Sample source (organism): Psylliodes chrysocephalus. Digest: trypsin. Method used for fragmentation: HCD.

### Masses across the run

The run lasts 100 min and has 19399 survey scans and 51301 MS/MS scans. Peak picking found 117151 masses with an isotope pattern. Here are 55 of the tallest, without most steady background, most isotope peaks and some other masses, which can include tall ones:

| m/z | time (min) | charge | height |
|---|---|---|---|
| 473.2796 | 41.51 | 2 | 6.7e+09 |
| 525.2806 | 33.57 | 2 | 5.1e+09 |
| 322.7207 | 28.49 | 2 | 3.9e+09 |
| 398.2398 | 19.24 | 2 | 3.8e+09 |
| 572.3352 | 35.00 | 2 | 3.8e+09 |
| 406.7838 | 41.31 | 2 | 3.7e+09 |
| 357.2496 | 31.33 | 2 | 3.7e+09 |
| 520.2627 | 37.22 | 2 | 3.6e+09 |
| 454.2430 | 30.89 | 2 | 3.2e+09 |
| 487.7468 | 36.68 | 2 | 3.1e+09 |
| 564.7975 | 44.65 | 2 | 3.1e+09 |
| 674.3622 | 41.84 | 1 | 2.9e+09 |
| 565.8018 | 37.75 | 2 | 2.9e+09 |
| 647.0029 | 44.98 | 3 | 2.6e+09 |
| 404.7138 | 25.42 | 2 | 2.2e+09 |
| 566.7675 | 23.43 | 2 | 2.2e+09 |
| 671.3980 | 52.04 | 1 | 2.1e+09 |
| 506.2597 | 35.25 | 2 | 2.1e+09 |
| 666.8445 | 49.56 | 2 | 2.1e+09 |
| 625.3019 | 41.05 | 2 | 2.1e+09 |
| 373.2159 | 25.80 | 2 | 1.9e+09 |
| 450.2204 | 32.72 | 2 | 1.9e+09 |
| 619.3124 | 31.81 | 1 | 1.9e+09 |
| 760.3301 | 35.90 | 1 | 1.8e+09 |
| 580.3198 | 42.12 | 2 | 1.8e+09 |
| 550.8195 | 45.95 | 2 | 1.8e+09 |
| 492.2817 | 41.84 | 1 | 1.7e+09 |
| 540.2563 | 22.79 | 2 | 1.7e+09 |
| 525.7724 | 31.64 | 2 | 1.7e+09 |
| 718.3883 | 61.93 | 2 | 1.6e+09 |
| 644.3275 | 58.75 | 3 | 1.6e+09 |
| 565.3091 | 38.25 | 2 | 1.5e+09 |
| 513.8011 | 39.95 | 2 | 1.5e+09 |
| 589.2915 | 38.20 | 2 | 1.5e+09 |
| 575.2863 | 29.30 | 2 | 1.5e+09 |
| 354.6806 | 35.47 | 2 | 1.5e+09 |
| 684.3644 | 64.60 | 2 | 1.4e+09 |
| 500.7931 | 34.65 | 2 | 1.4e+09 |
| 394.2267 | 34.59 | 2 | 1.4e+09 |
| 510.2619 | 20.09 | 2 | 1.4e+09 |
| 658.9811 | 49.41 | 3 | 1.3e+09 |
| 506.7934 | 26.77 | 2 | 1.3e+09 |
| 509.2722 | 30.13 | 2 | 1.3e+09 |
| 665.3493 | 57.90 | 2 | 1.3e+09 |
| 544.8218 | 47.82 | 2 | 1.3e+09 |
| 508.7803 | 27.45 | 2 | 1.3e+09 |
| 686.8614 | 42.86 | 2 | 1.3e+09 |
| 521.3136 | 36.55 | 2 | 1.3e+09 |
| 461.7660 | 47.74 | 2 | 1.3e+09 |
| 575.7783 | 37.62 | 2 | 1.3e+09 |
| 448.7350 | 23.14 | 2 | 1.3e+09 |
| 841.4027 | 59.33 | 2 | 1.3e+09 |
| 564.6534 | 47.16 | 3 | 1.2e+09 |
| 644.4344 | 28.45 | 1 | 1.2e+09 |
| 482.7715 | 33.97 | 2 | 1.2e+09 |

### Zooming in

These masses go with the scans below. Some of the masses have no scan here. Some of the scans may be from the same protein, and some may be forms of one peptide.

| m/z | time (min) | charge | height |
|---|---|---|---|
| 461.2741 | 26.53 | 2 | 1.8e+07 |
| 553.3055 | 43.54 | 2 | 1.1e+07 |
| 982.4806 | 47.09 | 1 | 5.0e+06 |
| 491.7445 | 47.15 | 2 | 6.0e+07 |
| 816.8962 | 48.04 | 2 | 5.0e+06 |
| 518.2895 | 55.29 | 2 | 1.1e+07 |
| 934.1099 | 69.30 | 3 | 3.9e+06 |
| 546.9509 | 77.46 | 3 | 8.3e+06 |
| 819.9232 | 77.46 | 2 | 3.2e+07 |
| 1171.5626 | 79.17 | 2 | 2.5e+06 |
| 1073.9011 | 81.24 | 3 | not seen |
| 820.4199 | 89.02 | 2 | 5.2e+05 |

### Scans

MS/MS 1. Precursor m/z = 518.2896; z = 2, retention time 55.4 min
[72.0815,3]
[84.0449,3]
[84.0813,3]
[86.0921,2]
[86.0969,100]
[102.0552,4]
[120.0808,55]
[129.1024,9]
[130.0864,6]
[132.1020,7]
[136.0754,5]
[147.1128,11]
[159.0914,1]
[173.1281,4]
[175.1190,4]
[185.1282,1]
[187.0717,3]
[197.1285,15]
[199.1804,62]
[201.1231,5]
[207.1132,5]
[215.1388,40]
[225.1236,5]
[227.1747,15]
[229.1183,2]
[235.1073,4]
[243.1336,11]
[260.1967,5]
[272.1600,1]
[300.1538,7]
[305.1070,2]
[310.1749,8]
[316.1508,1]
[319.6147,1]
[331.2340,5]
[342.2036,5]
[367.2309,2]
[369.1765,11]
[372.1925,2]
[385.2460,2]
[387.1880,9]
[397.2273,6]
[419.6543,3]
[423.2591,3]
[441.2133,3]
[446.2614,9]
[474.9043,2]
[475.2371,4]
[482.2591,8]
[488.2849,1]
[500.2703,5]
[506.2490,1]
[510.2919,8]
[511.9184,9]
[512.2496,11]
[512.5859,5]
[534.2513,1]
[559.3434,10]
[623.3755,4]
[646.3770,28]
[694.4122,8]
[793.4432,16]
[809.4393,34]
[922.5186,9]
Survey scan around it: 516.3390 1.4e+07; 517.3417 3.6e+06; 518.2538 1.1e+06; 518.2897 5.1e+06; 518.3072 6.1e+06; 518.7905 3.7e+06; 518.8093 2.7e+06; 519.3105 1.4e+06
Top candidate: ELFSIDAIK [high, 99%]
Source protein: Uridine 5'-monophosphate synthase (PSYICH_LOCUS11791, A0A9P0GGE8)
Annotated peaks: 84.0449 is imm. E-H2O; 84.0813 is imm. K-NH3; 86.0969 is imm. L/I; 102.0552 is a1+; 120.0808 is imm. F; 129.1024 is y1-H2O+; 130.0864 is y1-NH3+; 147.1128 is y1+; 173.1281 is internal-SI-CO; 185.1282 is internal-AI; 187.0717 is internal-DA; 201.1231 is internal-SI; 207.1132 is internal-FS-CO; 215.1388 is a2+; 225.1236 is b2-H2O+; 229.1183 is internal-ID; 235.1073 is internal-FS; 243.1336 is b2+; 260.1967 is y2+; 300.1538 is internal-IDA; 316.1508 is internal-SID; 331.2340 is y3+; 372.1925 is b3-H2O+; 387.1880 is internal-SIDA; 397.2273 is y7++; 446.2614 is y4+; 559.3434 is y5+; 646.3770 is y6+; 793.4432 is y7+

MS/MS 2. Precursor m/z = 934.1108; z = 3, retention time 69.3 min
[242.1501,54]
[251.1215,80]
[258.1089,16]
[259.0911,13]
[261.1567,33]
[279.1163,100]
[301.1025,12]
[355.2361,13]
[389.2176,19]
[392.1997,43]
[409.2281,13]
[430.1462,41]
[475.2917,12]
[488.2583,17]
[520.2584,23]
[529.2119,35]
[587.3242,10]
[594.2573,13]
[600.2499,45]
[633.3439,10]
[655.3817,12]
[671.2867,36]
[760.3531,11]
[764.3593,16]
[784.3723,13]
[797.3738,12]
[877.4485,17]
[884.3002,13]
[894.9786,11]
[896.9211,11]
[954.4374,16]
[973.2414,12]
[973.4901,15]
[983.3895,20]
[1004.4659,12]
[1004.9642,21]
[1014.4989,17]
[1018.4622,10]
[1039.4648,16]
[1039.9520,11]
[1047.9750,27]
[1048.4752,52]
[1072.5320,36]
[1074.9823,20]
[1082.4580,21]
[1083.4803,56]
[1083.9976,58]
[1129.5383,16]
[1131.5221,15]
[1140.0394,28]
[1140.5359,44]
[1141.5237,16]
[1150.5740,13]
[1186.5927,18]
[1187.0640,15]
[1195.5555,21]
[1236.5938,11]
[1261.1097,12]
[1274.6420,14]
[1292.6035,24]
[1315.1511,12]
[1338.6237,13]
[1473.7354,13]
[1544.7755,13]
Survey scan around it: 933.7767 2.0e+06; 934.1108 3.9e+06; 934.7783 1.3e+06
Top candidate: MFLQLASTNTGDNLYDHLC[Carbamidomethyl]ETLNK as its M+2 isotope [fairly high, 85%] or MFLQLASTN[Deamidated]TGDNLYDHLC[Carbamidomethyl]ETLNK as its M+1 isotope [very low, 15%]
Source protein: Radial spokehead-like protein (PSYICH_LOCUS11802, A0A9P0D9N9)
Annotated peaks (top candidate): 242.1501 is internal-LQ; 251.1215 is a2+; 261.1567 is y2+; 279.1163 is b2+; 355.2361 is internal-LQL; 389.2176 is internal-FLQ; 392.1997 is b3+; 475.2917 is y4+; 520.2584 is b4+; 633.3439 is b5+; 760.3531 is y12++; 764.3593 is y6+; 877.4485 is y7+; 896.9211 is y15++; 1004.4659 is y17++; 1004.9642 is y17++ iso1; 1014.4989 is y8+; 1039.4648 is y18-NH3++; 1047.9750 is y18++; 1048.4752 is y18++ iso1; 1074.9823 is y19-NH3++; 1083.4803 is y19++; 1129.5383 is y9+; 1131.5221 is y20-NH3++; 1140.0394 is y20++; 1140.5359 is y20++ iso1; 1195.5555 is y21-NH3++; 1292.6035 is y10+

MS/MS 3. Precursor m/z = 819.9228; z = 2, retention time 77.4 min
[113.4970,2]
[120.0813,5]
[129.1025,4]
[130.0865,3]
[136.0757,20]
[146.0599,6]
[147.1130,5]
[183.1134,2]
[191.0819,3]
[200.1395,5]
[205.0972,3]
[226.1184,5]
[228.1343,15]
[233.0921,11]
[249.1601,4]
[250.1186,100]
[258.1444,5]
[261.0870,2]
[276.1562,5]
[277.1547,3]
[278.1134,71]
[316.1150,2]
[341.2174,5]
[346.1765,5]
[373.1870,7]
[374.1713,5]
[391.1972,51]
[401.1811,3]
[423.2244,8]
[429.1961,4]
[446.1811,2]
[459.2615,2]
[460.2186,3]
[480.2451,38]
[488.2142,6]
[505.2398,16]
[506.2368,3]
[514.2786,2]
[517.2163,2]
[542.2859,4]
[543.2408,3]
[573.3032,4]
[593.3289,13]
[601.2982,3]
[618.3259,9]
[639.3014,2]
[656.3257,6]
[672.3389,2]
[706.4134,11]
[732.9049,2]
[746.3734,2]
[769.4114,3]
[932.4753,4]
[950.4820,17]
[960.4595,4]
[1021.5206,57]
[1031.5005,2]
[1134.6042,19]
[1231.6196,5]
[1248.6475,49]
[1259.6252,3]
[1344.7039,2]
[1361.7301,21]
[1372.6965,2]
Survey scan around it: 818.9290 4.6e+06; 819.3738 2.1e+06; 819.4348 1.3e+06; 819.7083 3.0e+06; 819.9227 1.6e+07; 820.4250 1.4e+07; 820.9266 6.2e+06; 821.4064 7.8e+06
Top candidate: NYINIAEDLIGFEK [high, 99%]
Source protein: Uncharacterized protein (PSYICH_LOCUS2528, A0A9P0G8X2)
Annotated peaks: 120.0813 is imm. F; 129.1025 is y1-H2O+; 130.0865 is y1-NH3+; 136.0757 is imm. Y; 147.1130 is y1+; 200.1395 is internal-IN-CO; 205.0972 is internal-GF; 228.1343 is internal-IN; 249.1601 is internal-YI-CO; 250.1186 is a2+; 258.1444 is y2-H2O+; 261.0870 is b2-NH3+; 276.1562 is y2+; 277.1547 is internal-YI; 278.1134 is b2+; 316.1150 is internal-AED; 341.2174 is internal-INI; 373.1870 is b3-H2O+; 374.1713 is b3-NH3+; 391.1972 is b3+; 423.2244 is y3+; 429.1961 is internal-IAED; 480.2451 is y4+; 488.2142 is b4-NH3+; 505.2398 is b4+; 593.3289 is y5+; 601.2982 is b5-NH3+; 618.3259 is b5+; 672.3389 is b6-NH3+; 706.4134 is y6+; 932.4753 is y8-H2O+; 950.4820 is y8+; 1021.5206 is y9+; 1134.6042 is y10+; 1231.6196 is y11-NH3+; 1248.6475 is y11+; 1344.7039 is y12-NH3+; 1361.7301 is y12+

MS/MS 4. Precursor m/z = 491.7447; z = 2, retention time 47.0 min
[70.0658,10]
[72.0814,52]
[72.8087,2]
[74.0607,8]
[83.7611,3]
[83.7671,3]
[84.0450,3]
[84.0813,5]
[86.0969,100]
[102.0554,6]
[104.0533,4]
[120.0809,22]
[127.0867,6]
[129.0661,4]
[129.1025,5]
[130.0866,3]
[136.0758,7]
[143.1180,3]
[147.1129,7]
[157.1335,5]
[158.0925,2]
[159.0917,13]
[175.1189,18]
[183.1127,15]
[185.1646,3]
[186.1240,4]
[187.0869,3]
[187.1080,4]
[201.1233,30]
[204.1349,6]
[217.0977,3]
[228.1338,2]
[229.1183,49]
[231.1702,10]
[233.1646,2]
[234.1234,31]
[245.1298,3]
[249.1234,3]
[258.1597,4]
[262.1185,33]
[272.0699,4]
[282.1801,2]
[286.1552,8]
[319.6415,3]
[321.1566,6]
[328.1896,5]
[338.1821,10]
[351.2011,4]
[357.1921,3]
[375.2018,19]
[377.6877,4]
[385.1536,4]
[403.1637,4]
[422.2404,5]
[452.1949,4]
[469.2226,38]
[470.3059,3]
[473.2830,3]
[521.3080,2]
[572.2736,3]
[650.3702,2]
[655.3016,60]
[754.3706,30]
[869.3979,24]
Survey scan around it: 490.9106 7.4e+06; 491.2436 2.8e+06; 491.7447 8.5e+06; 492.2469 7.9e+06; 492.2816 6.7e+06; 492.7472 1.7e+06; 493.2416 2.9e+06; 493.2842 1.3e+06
Top candidate: LDVWMYR [high, 99%]
Source protein: Uncharacterized protein (PSYICH_LOCUS2528, A0A9P0G8X2)
Annotated peaks: 72.0814 is imm. V; 86.0969 is imm. L/I; 104.0533 is imm. M; 136.0758 is imm. Y; 158.0925 is y1-NH3+; 159.0917 is imm. W; 175.1189 is y1+; 201.1233 is a2+; 229.1183 is b2+; 258.1597 is internal-VW-CO; 286.1552 is internal-VW; 319.6415 is y4-NH3++; 321.1566 is y2-NH3+; 328.1896 is b3+; 338.1821 is y2+; 377.6877 is y5++; 452.1949 is y3-NH3+; 469.2226 is y3+; 655.3016 is y4+; 754.3706 is y5+; 869.3979 is y6+

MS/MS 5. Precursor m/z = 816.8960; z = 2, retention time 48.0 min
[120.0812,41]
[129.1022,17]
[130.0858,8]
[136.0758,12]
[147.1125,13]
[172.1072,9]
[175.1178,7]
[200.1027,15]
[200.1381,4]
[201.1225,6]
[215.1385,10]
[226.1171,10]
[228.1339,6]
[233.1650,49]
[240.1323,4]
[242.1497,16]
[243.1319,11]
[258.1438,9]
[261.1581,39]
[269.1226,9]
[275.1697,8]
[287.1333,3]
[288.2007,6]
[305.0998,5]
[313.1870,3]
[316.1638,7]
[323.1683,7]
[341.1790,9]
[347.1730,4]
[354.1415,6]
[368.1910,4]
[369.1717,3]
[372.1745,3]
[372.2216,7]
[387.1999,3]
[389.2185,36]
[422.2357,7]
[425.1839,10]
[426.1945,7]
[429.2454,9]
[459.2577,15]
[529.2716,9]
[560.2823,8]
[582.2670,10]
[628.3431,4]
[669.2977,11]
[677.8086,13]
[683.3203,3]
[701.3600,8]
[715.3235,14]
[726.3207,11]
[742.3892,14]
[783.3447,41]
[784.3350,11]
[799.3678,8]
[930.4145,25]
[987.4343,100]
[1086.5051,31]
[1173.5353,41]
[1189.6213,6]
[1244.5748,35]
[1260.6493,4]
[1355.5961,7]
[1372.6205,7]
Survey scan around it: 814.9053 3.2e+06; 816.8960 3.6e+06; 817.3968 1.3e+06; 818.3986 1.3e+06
Top candidate: FLQASVGFGGSC[Carbamidomethyl]FQK [high, 99%]
Source protein: UDP-glucose 6-dehydrogenase (PSYICH_LOCUS4209, A0A9P0CR88)
Annotated peaks: 120.0812 is imm. F; 129.1022 is y1-H2O+; 130.0858 is y1-NH3+; 147.1125 is y1+; 172.1072 is internal-QA-CO; 200.1027 is internal-QA; 233.1650 is a2+; 242.1497 is internal-LQ; 258.1438 is y2-NH3+; 261.1581 is b2+; 269.1226 is internal-QAS-H2O; 275.1697 is y2+; 287.1333 is internal-QAS; 313.1870 is internal-LQA; 389.2185 is b3+; 422.2357 is y3+; 529.2716 is b5-H2O+; 582.2670 is y4+; 628.3431 is b6-H2O+; 669.2977 is y5+; 677.8086 is y13-H2O++; 726.3207 is y6+; 783.3447 is y7+; 930.4145 is y8+; 987.4343 is y9+; 1086.5051 is y10+; 1173.5353 is y11+; 1244.5748 is y12+; 1355.5961 is y13-NH3+; 1372.6205 is y13+

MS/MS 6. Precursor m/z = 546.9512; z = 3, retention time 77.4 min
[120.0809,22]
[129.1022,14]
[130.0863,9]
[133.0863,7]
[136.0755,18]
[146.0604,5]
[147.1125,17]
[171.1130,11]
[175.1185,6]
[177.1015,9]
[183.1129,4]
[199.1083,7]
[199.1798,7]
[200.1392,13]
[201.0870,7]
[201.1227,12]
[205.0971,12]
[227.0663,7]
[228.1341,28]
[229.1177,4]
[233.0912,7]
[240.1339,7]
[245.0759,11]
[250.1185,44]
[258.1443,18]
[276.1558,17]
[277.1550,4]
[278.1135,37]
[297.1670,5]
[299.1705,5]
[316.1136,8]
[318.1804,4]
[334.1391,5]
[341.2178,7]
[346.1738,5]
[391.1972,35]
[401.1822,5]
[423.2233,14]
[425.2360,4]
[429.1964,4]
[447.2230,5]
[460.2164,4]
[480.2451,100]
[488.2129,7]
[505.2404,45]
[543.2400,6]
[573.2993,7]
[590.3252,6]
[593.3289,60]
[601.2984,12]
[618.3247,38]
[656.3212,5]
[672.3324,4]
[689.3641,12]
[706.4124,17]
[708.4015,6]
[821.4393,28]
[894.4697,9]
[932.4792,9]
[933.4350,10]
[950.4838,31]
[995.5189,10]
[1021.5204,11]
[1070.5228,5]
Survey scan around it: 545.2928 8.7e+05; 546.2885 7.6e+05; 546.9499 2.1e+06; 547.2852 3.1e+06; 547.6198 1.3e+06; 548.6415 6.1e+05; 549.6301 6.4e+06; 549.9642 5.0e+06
Same neutral mass as scan 3, at another charge and at about the same time. Shared peaks include that scan's y1+, y2+, y3+, y4+, y5+, y6+, y8+ and y9+.
Top candidate: NYINIAEDLIGFEK [high, 99%]
Source protein: Uncharacterized protein (PSYICH_LOCUS2528, A0A9P0G8X2)
Annotated peaks: 120.0809 is imm. F; 129.1022 is y1-H2O+; 130.0863 is y1-NH3+; 136.0755 is imm. Y; 147.1125 is y1+; 171.1130 is internal-IG; 177.1015 is internal-GF-CO; 200.1392 is internal-IN-CO; 201.0870 is internal-AE; 201.1227 is internal-DL-CO; 205.0971 is internal-GF; 227.0663 is internal-ED-H2O; 228.1341 is internal-IN; 229.1177 is internal-DL; 245.0759 is internal-ED; 250.1185 is a2+; 258.1443 is y2-H2O+; 276.1558 is y2+; 277.1550 is internal-YI; 278.1135 is b2+; 297.1670 is y5++; 299.1705 is internal-NIA; 316.1136 is internal-AED; 318.1804 is internal-IGF; 334.1391 is internal-GFE; 341.2178 is internal-INI; 391.1972 is b3+; 423.2233 is y3+; 429.1964 is internal-IAED; 447.2230 is internal-IGFE; 480.2451 is y4+; 488.2129 is b4-NH3+; 505.2404 is b4+; 590.3252 is a5+; 593.3289 is y5+; 601.2984 is b5-NH3+; 618.3247 is b5+; 672.3324 is b6-NH3+; 689.3641 is b6+; 706.4124 is y6+; 821.4393 is y7+; 932.4792 is y8-H2O+; 933.4350 is b8+; 950.4838 is y8+; 1021.5204 is y9+

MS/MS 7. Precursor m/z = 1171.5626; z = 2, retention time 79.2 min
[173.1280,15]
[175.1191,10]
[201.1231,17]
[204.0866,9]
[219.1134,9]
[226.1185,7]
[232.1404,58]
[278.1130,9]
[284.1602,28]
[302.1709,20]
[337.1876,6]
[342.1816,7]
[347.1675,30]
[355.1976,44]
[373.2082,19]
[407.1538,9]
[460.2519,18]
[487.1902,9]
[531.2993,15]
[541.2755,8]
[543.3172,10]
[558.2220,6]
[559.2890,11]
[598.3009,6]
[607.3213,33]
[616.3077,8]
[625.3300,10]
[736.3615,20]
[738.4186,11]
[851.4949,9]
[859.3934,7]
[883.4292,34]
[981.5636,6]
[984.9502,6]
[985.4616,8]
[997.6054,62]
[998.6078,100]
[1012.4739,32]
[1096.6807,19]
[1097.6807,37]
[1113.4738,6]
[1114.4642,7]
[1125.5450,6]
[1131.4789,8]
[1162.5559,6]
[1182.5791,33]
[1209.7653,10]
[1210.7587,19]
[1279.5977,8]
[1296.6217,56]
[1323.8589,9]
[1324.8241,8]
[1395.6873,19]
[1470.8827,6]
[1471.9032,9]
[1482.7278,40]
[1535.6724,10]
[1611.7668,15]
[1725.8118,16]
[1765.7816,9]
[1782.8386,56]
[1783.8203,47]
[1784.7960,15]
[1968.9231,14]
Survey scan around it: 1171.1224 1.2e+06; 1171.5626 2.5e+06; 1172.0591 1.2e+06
Top candidate: SLTAWGNESVNGLEFEFLDGR as its M+1 isotope [high, 99%]
Source protein: Uncharacterized protein (PSYICH_LOCUS2528, A0A9P0G8X2)
Annotated peaks: 173.1280 is a2+; 175.1191 is y1+; 201.1231 is b2+; 232.1404 is y2+; 284.1602 is b3-H2O+; 302.1709 is b3+; 347.1675 is y3+; 355.1976 is b4-H2O+; 373.2082 is b4+; 460.2519 is y4+; 487.1902 is internal-WGNE; 541.2755 is b5-H2O+; 559.2890 is b5+; 598.3009 is b6-H2O+; 607.3213 is y5+; 616.3077 is b6+; 736.3615 is y6+; 859.3934 is b8+; 883.4292 is y7+; 984.9502 is y17++; 1012.4739 is y8+; 1162.5559 is precursor-NH3++; 1182.5791 is y10+; 1279.5977 is y11-NH3+; 1296.6217 is y11+; 1395.6873 is y12+; 1482.7278 is y13+; 1611.7668 is y14+; 1725.8118 is y15+; 1782.8386 is y16+; 1968.9231 is y17+

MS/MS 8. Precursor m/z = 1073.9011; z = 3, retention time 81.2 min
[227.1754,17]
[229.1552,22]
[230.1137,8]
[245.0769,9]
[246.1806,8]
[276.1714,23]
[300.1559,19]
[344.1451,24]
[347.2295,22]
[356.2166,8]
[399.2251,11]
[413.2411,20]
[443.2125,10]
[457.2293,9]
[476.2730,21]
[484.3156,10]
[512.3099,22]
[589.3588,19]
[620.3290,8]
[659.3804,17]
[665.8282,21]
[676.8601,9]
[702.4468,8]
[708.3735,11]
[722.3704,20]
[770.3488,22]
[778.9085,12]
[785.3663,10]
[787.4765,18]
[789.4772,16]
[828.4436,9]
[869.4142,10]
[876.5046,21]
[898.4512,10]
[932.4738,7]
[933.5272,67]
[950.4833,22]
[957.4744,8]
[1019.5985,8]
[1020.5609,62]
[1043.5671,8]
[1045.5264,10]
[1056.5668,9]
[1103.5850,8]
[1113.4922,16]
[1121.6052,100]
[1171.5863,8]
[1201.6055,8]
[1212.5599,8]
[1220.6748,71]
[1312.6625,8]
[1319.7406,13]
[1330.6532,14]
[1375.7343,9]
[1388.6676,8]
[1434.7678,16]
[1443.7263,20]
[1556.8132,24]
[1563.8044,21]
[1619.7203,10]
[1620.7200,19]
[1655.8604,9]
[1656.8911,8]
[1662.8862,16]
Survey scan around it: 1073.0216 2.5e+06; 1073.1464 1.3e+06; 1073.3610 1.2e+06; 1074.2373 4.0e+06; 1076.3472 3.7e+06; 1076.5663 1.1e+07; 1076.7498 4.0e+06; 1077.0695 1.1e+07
Top candidate: LIEGVFKPGDNC[Carbamidomethyl]LIVEDVVTSGSSILETVK as its M+1 isotope [high, 99%]
Source protein: Uridine 5'-monophosphate synthase (PSYICH_LOCUS11791, A0A9P0GGE8)
Annotated peaks: 227.1754 is b2+; 229.1552 is y2-NH3+; 245.0769 is internal-ED; 246.1806 is y2+; 276.1714 is internal-FK; 300.1559 is internal-IEG; 344.1451 is internal-VED; 347.2295 is y3+; 356.2166 is b3+; 399.2251 is internal-IEGV; 413.2411 is b4+; 443.2125 is internal-VEDV; 457.2293 is internal-IVED; 476.2730 is y4+; 484.3156 is a5+; 512.3099 is b5+; 589.3588 is y5+; 659.3804 is b6+; 665.8282 is b12++; 702.4468 is y6+; 722.3704 is b13++; 778.9085 is b14++; 787.4765 is b7+; 789.4772 is y7+; 828.4436 is b15++; 876.5046 is y8+; 933.5272 is y9+; 950.4833 is b17++; 1020.5609 is y10+; 1056.5668 is b10+; 1103.5850 is y11-H2O+; 1121.6052 is y11+; 1220.6748 is y12+; 1319.7406 is y13+; 1330.6532 is b12+; 1434.7678 is y14+; 1443.7263 is b13+; 1556.8132 is b14+; 1563.8044 is y15+; 1662.8862 is y16+

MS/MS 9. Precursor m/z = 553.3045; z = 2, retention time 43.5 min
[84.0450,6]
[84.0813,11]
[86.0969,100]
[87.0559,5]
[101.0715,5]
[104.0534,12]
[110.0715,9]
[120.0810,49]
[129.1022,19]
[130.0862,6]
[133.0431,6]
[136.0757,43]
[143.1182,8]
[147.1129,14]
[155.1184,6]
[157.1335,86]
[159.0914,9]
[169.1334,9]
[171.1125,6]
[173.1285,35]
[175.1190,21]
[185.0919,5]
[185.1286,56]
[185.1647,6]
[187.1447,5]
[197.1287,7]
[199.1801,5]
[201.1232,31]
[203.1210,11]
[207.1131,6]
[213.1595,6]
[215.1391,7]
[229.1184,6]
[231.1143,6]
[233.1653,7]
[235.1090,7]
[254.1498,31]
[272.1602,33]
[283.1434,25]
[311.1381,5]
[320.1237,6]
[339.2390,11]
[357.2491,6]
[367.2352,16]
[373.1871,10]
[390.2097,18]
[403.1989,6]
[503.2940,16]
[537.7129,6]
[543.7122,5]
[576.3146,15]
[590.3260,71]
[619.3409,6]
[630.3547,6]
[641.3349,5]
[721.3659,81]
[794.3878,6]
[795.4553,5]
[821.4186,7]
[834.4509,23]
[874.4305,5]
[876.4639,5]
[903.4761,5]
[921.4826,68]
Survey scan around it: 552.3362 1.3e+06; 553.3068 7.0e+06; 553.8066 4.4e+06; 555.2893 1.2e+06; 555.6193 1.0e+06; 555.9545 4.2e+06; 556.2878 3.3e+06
Top candidate: ALSLMSLSQR [high, 99%]
Source protein: Juvenile hormone esterase binding protein (PSYICH_LOCUS15304, A0A9P0DBW0)
Annotated peaks: 84.0450 is imm. Q-NH3; 86.0969 is imm. L/I; 101.0715 is imm. Q; 104.0534 is imm. M; 157.1335 is a2+; 173.1285 is internal-LS-CO; 175.1190 is y1+; 185.1286 is b2+; 201.1232 is internal-LS; 254.1498 is b3-H2O+; 272.1602 is b3+; 367.2352 is b4-H2O+; 373.1871 is y3-NH3+; 390.2097 is y3+; 503.2940 is y4+; 590.3260 is y5+; 721.3659 is y6+; 834.4509 is y7+; 903.4761 is y8-H2O+; 921.4826 is y8+

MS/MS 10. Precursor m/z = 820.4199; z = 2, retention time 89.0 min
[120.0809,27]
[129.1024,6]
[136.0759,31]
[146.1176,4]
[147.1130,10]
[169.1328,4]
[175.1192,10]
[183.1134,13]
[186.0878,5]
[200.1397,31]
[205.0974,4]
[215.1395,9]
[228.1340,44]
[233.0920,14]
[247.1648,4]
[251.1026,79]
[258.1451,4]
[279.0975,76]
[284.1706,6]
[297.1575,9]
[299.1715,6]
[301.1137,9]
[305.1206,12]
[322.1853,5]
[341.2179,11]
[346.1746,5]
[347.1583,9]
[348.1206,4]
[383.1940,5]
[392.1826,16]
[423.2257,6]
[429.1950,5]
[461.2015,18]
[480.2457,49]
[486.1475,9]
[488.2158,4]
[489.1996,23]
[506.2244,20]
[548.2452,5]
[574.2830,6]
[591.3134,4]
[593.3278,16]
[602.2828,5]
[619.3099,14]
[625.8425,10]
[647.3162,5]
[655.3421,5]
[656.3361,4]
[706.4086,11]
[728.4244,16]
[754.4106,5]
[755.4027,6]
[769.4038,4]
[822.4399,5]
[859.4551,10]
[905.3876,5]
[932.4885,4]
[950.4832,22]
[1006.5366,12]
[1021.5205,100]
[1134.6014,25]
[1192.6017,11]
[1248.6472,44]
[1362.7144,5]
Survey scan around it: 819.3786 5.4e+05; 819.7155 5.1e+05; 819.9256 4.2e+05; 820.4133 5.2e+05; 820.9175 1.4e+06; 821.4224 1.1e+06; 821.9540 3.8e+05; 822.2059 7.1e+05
Relative to scan 6, the neutral mass is about 0.99 Da heavier. Recurring here: that scan's y1+, y3+, y4+, y5+, y6+, y8+ and y9+. Moved by the same mass: scan 6's b3+ to 392.1826, b4+ to 506.2244, b5+ to 619.3099.
Top candidate: N[Deamidated]YINIAEDLIGFEK [fairly high, 90%]
Source protein: Uncharacterized protein (PSYICH_LOCUS2528, A0A9P0G8X2)
Annotated peaks: 120.0809 is imm. F; 129.1024 is y1-H2O+; 136.0759 is imm. Y; 147.1130 is y1+; 200.1397 is internal-IN-CO; 205.0974 is internal-GF; 228.1340 is internal-IN; 251.1026 is a2+; 258.1451 is y2-H2O+; 279.0975 is b2+; 299.1715 is internal-NIA; 341.2179 is internal-INI; 392.1826 is b3+; 423.2257 is y3+; 429.1950 is internal-IAED; 480.2457 is y4+; 488.2158 is b4-H2O+; 489.1996 is b4-NH3+; 506.2244 is b4+; 591.3134 is a5+; 593.3278 is y5+; 602.2828 is b5-NH3+; 619.3099 is b5+; 706.4086 is y6+; 950.4832 is y8+; 1021.5205 is y9+; 1134.6014 is y10+; 1248.6472 is y11+

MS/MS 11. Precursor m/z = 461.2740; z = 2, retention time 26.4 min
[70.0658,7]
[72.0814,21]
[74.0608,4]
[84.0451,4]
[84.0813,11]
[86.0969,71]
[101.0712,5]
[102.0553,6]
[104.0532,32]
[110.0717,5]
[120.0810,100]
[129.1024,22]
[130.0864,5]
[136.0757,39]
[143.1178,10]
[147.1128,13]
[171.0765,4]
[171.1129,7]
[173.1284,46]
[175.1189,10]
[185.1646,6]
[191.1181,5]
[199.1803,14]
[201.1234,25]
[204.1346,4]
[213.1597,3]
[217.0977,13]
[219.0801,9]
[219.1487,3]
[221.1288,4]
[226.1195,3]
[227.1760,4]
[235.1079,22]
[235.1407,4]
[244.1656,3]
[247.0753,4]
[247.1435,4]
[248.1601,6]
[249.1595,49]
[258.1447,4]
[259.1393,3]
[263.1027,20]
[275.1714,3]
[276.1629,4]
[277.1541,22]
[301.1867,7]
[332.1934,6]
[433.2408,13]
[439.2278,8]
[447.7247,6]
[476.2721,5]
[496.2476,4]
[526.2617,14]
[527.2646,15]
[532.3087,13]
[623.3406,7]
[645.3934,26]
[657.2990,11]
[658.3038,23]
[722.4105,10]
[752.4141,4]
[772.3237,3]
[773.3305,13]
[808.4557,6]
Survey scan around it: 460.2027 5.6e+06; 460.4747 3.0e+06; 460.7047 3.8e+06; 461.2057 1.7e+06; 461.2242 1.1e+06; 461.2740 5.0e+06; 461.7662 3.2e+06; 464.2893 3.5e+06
Top candidate: LYLVTGQK [high, 99%]
Source protein: Uncharacterized protein (PSYICH_LOCUS2528, A0A9P0G8X2)
Annotated peaks: 72.0814 is imm. V; 74.0608 is imm. T; 84.0451 is imm. Q-NH3; 84.0813 is imm. K-NH3; 86.0969 is imm. L/I; 101.0712 is imm. Q; 129.1024 is y1-H2O+; 130.0864 is y1-NH3+; 136.0757 is imm. Y; 147.1128 is y1+; 249.1595 is a2+; 258.1447 is y2-NH3+; 275.1714 is y2+; 277.1541 is b2+; 332.1934 is y3+; 433.2408 is y4+; 532.3087 is y5+; 645.3934 is y6+; 808.4557 is y7+

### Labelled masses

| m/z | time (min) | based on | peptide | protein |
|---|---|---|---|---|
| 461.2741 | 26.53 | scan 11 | LYLVTGQK | Uncharacterized protein (A0A9P0G8X2) |
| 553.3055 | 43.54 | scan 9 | ALSLMSLSQR | Juvenile hormone esterase binding protein (A0A9P0DBW0) |
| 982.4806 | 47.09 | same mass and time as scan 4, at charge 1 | LDVWMYR | Uncharacterized protein (A0A9P0G8X2) |
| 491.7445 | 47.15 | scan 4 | LDVWMYR | Uncharacterized protein (A0A9P0G8X2) |
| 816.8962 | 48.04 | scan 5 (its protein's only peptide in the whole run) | FLQASVGFGGSC[Carbamidomethyl]FQK | UDP-glucose 6-dehydrogenase (A0A9P0CR88) (rests on one peptide) |
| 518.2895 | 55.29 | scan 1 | ELFSIDAIK | Uridine 5'-monophosphate synthase (A0A9P0GGE8) |
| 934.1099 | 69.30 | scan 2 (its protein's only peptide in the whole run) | MFLQLASTNTGDNLYDHLC[Carbamidomethyl]ETLNK as its M+2 isotope | Radial spokehead-like protein (A0A9P0D9N9) (rests on one peptide) |
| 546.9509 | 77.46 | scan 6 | NYINIAEDLIGFEK | Uncharacterized protein (A0A9P0G8X2) |
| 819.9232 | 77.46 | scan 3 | NYINIAEDLIGFEK | Uncharacterized protein (A0A9P0G8X2) |
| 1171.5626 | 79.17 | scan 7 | SLTAWGNESVNGLEFEFLDGR as its M+1 isotope | Uncharacterized protein (A0A9P0G8X2) |
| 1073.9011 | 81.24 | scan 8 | LIEGVFKPGDNC[Carbamidomethyl]LIVEDVVTSGSSILETVK as its M+1 isotope | Uridine 5'-monophosphate synthase (A0A9P0GGE8) |
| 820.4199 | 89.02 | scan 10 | N[Deamidated]YINIAEDLIGFEK | Uncharacterized protein (A0A9P0G8X2) |

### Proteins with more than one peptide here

- Scans 1 and 8: 2 peptides of Uridine 5'-monophosphate synthase (PSYICH_LOCUS11791, A0A9P0GGE8). These scans cover residues 11-19 and 104-133 of its 475 residues.
- Scans 3, 4, 6, 7, 10 and 11: 4 peptides of Uncharacterized protein (PSYICH_LOCUS2528, A0A9P0G8X2). These scans cover residues 79-86, 210-223, 397-403 and 445-465 of its 518 residues.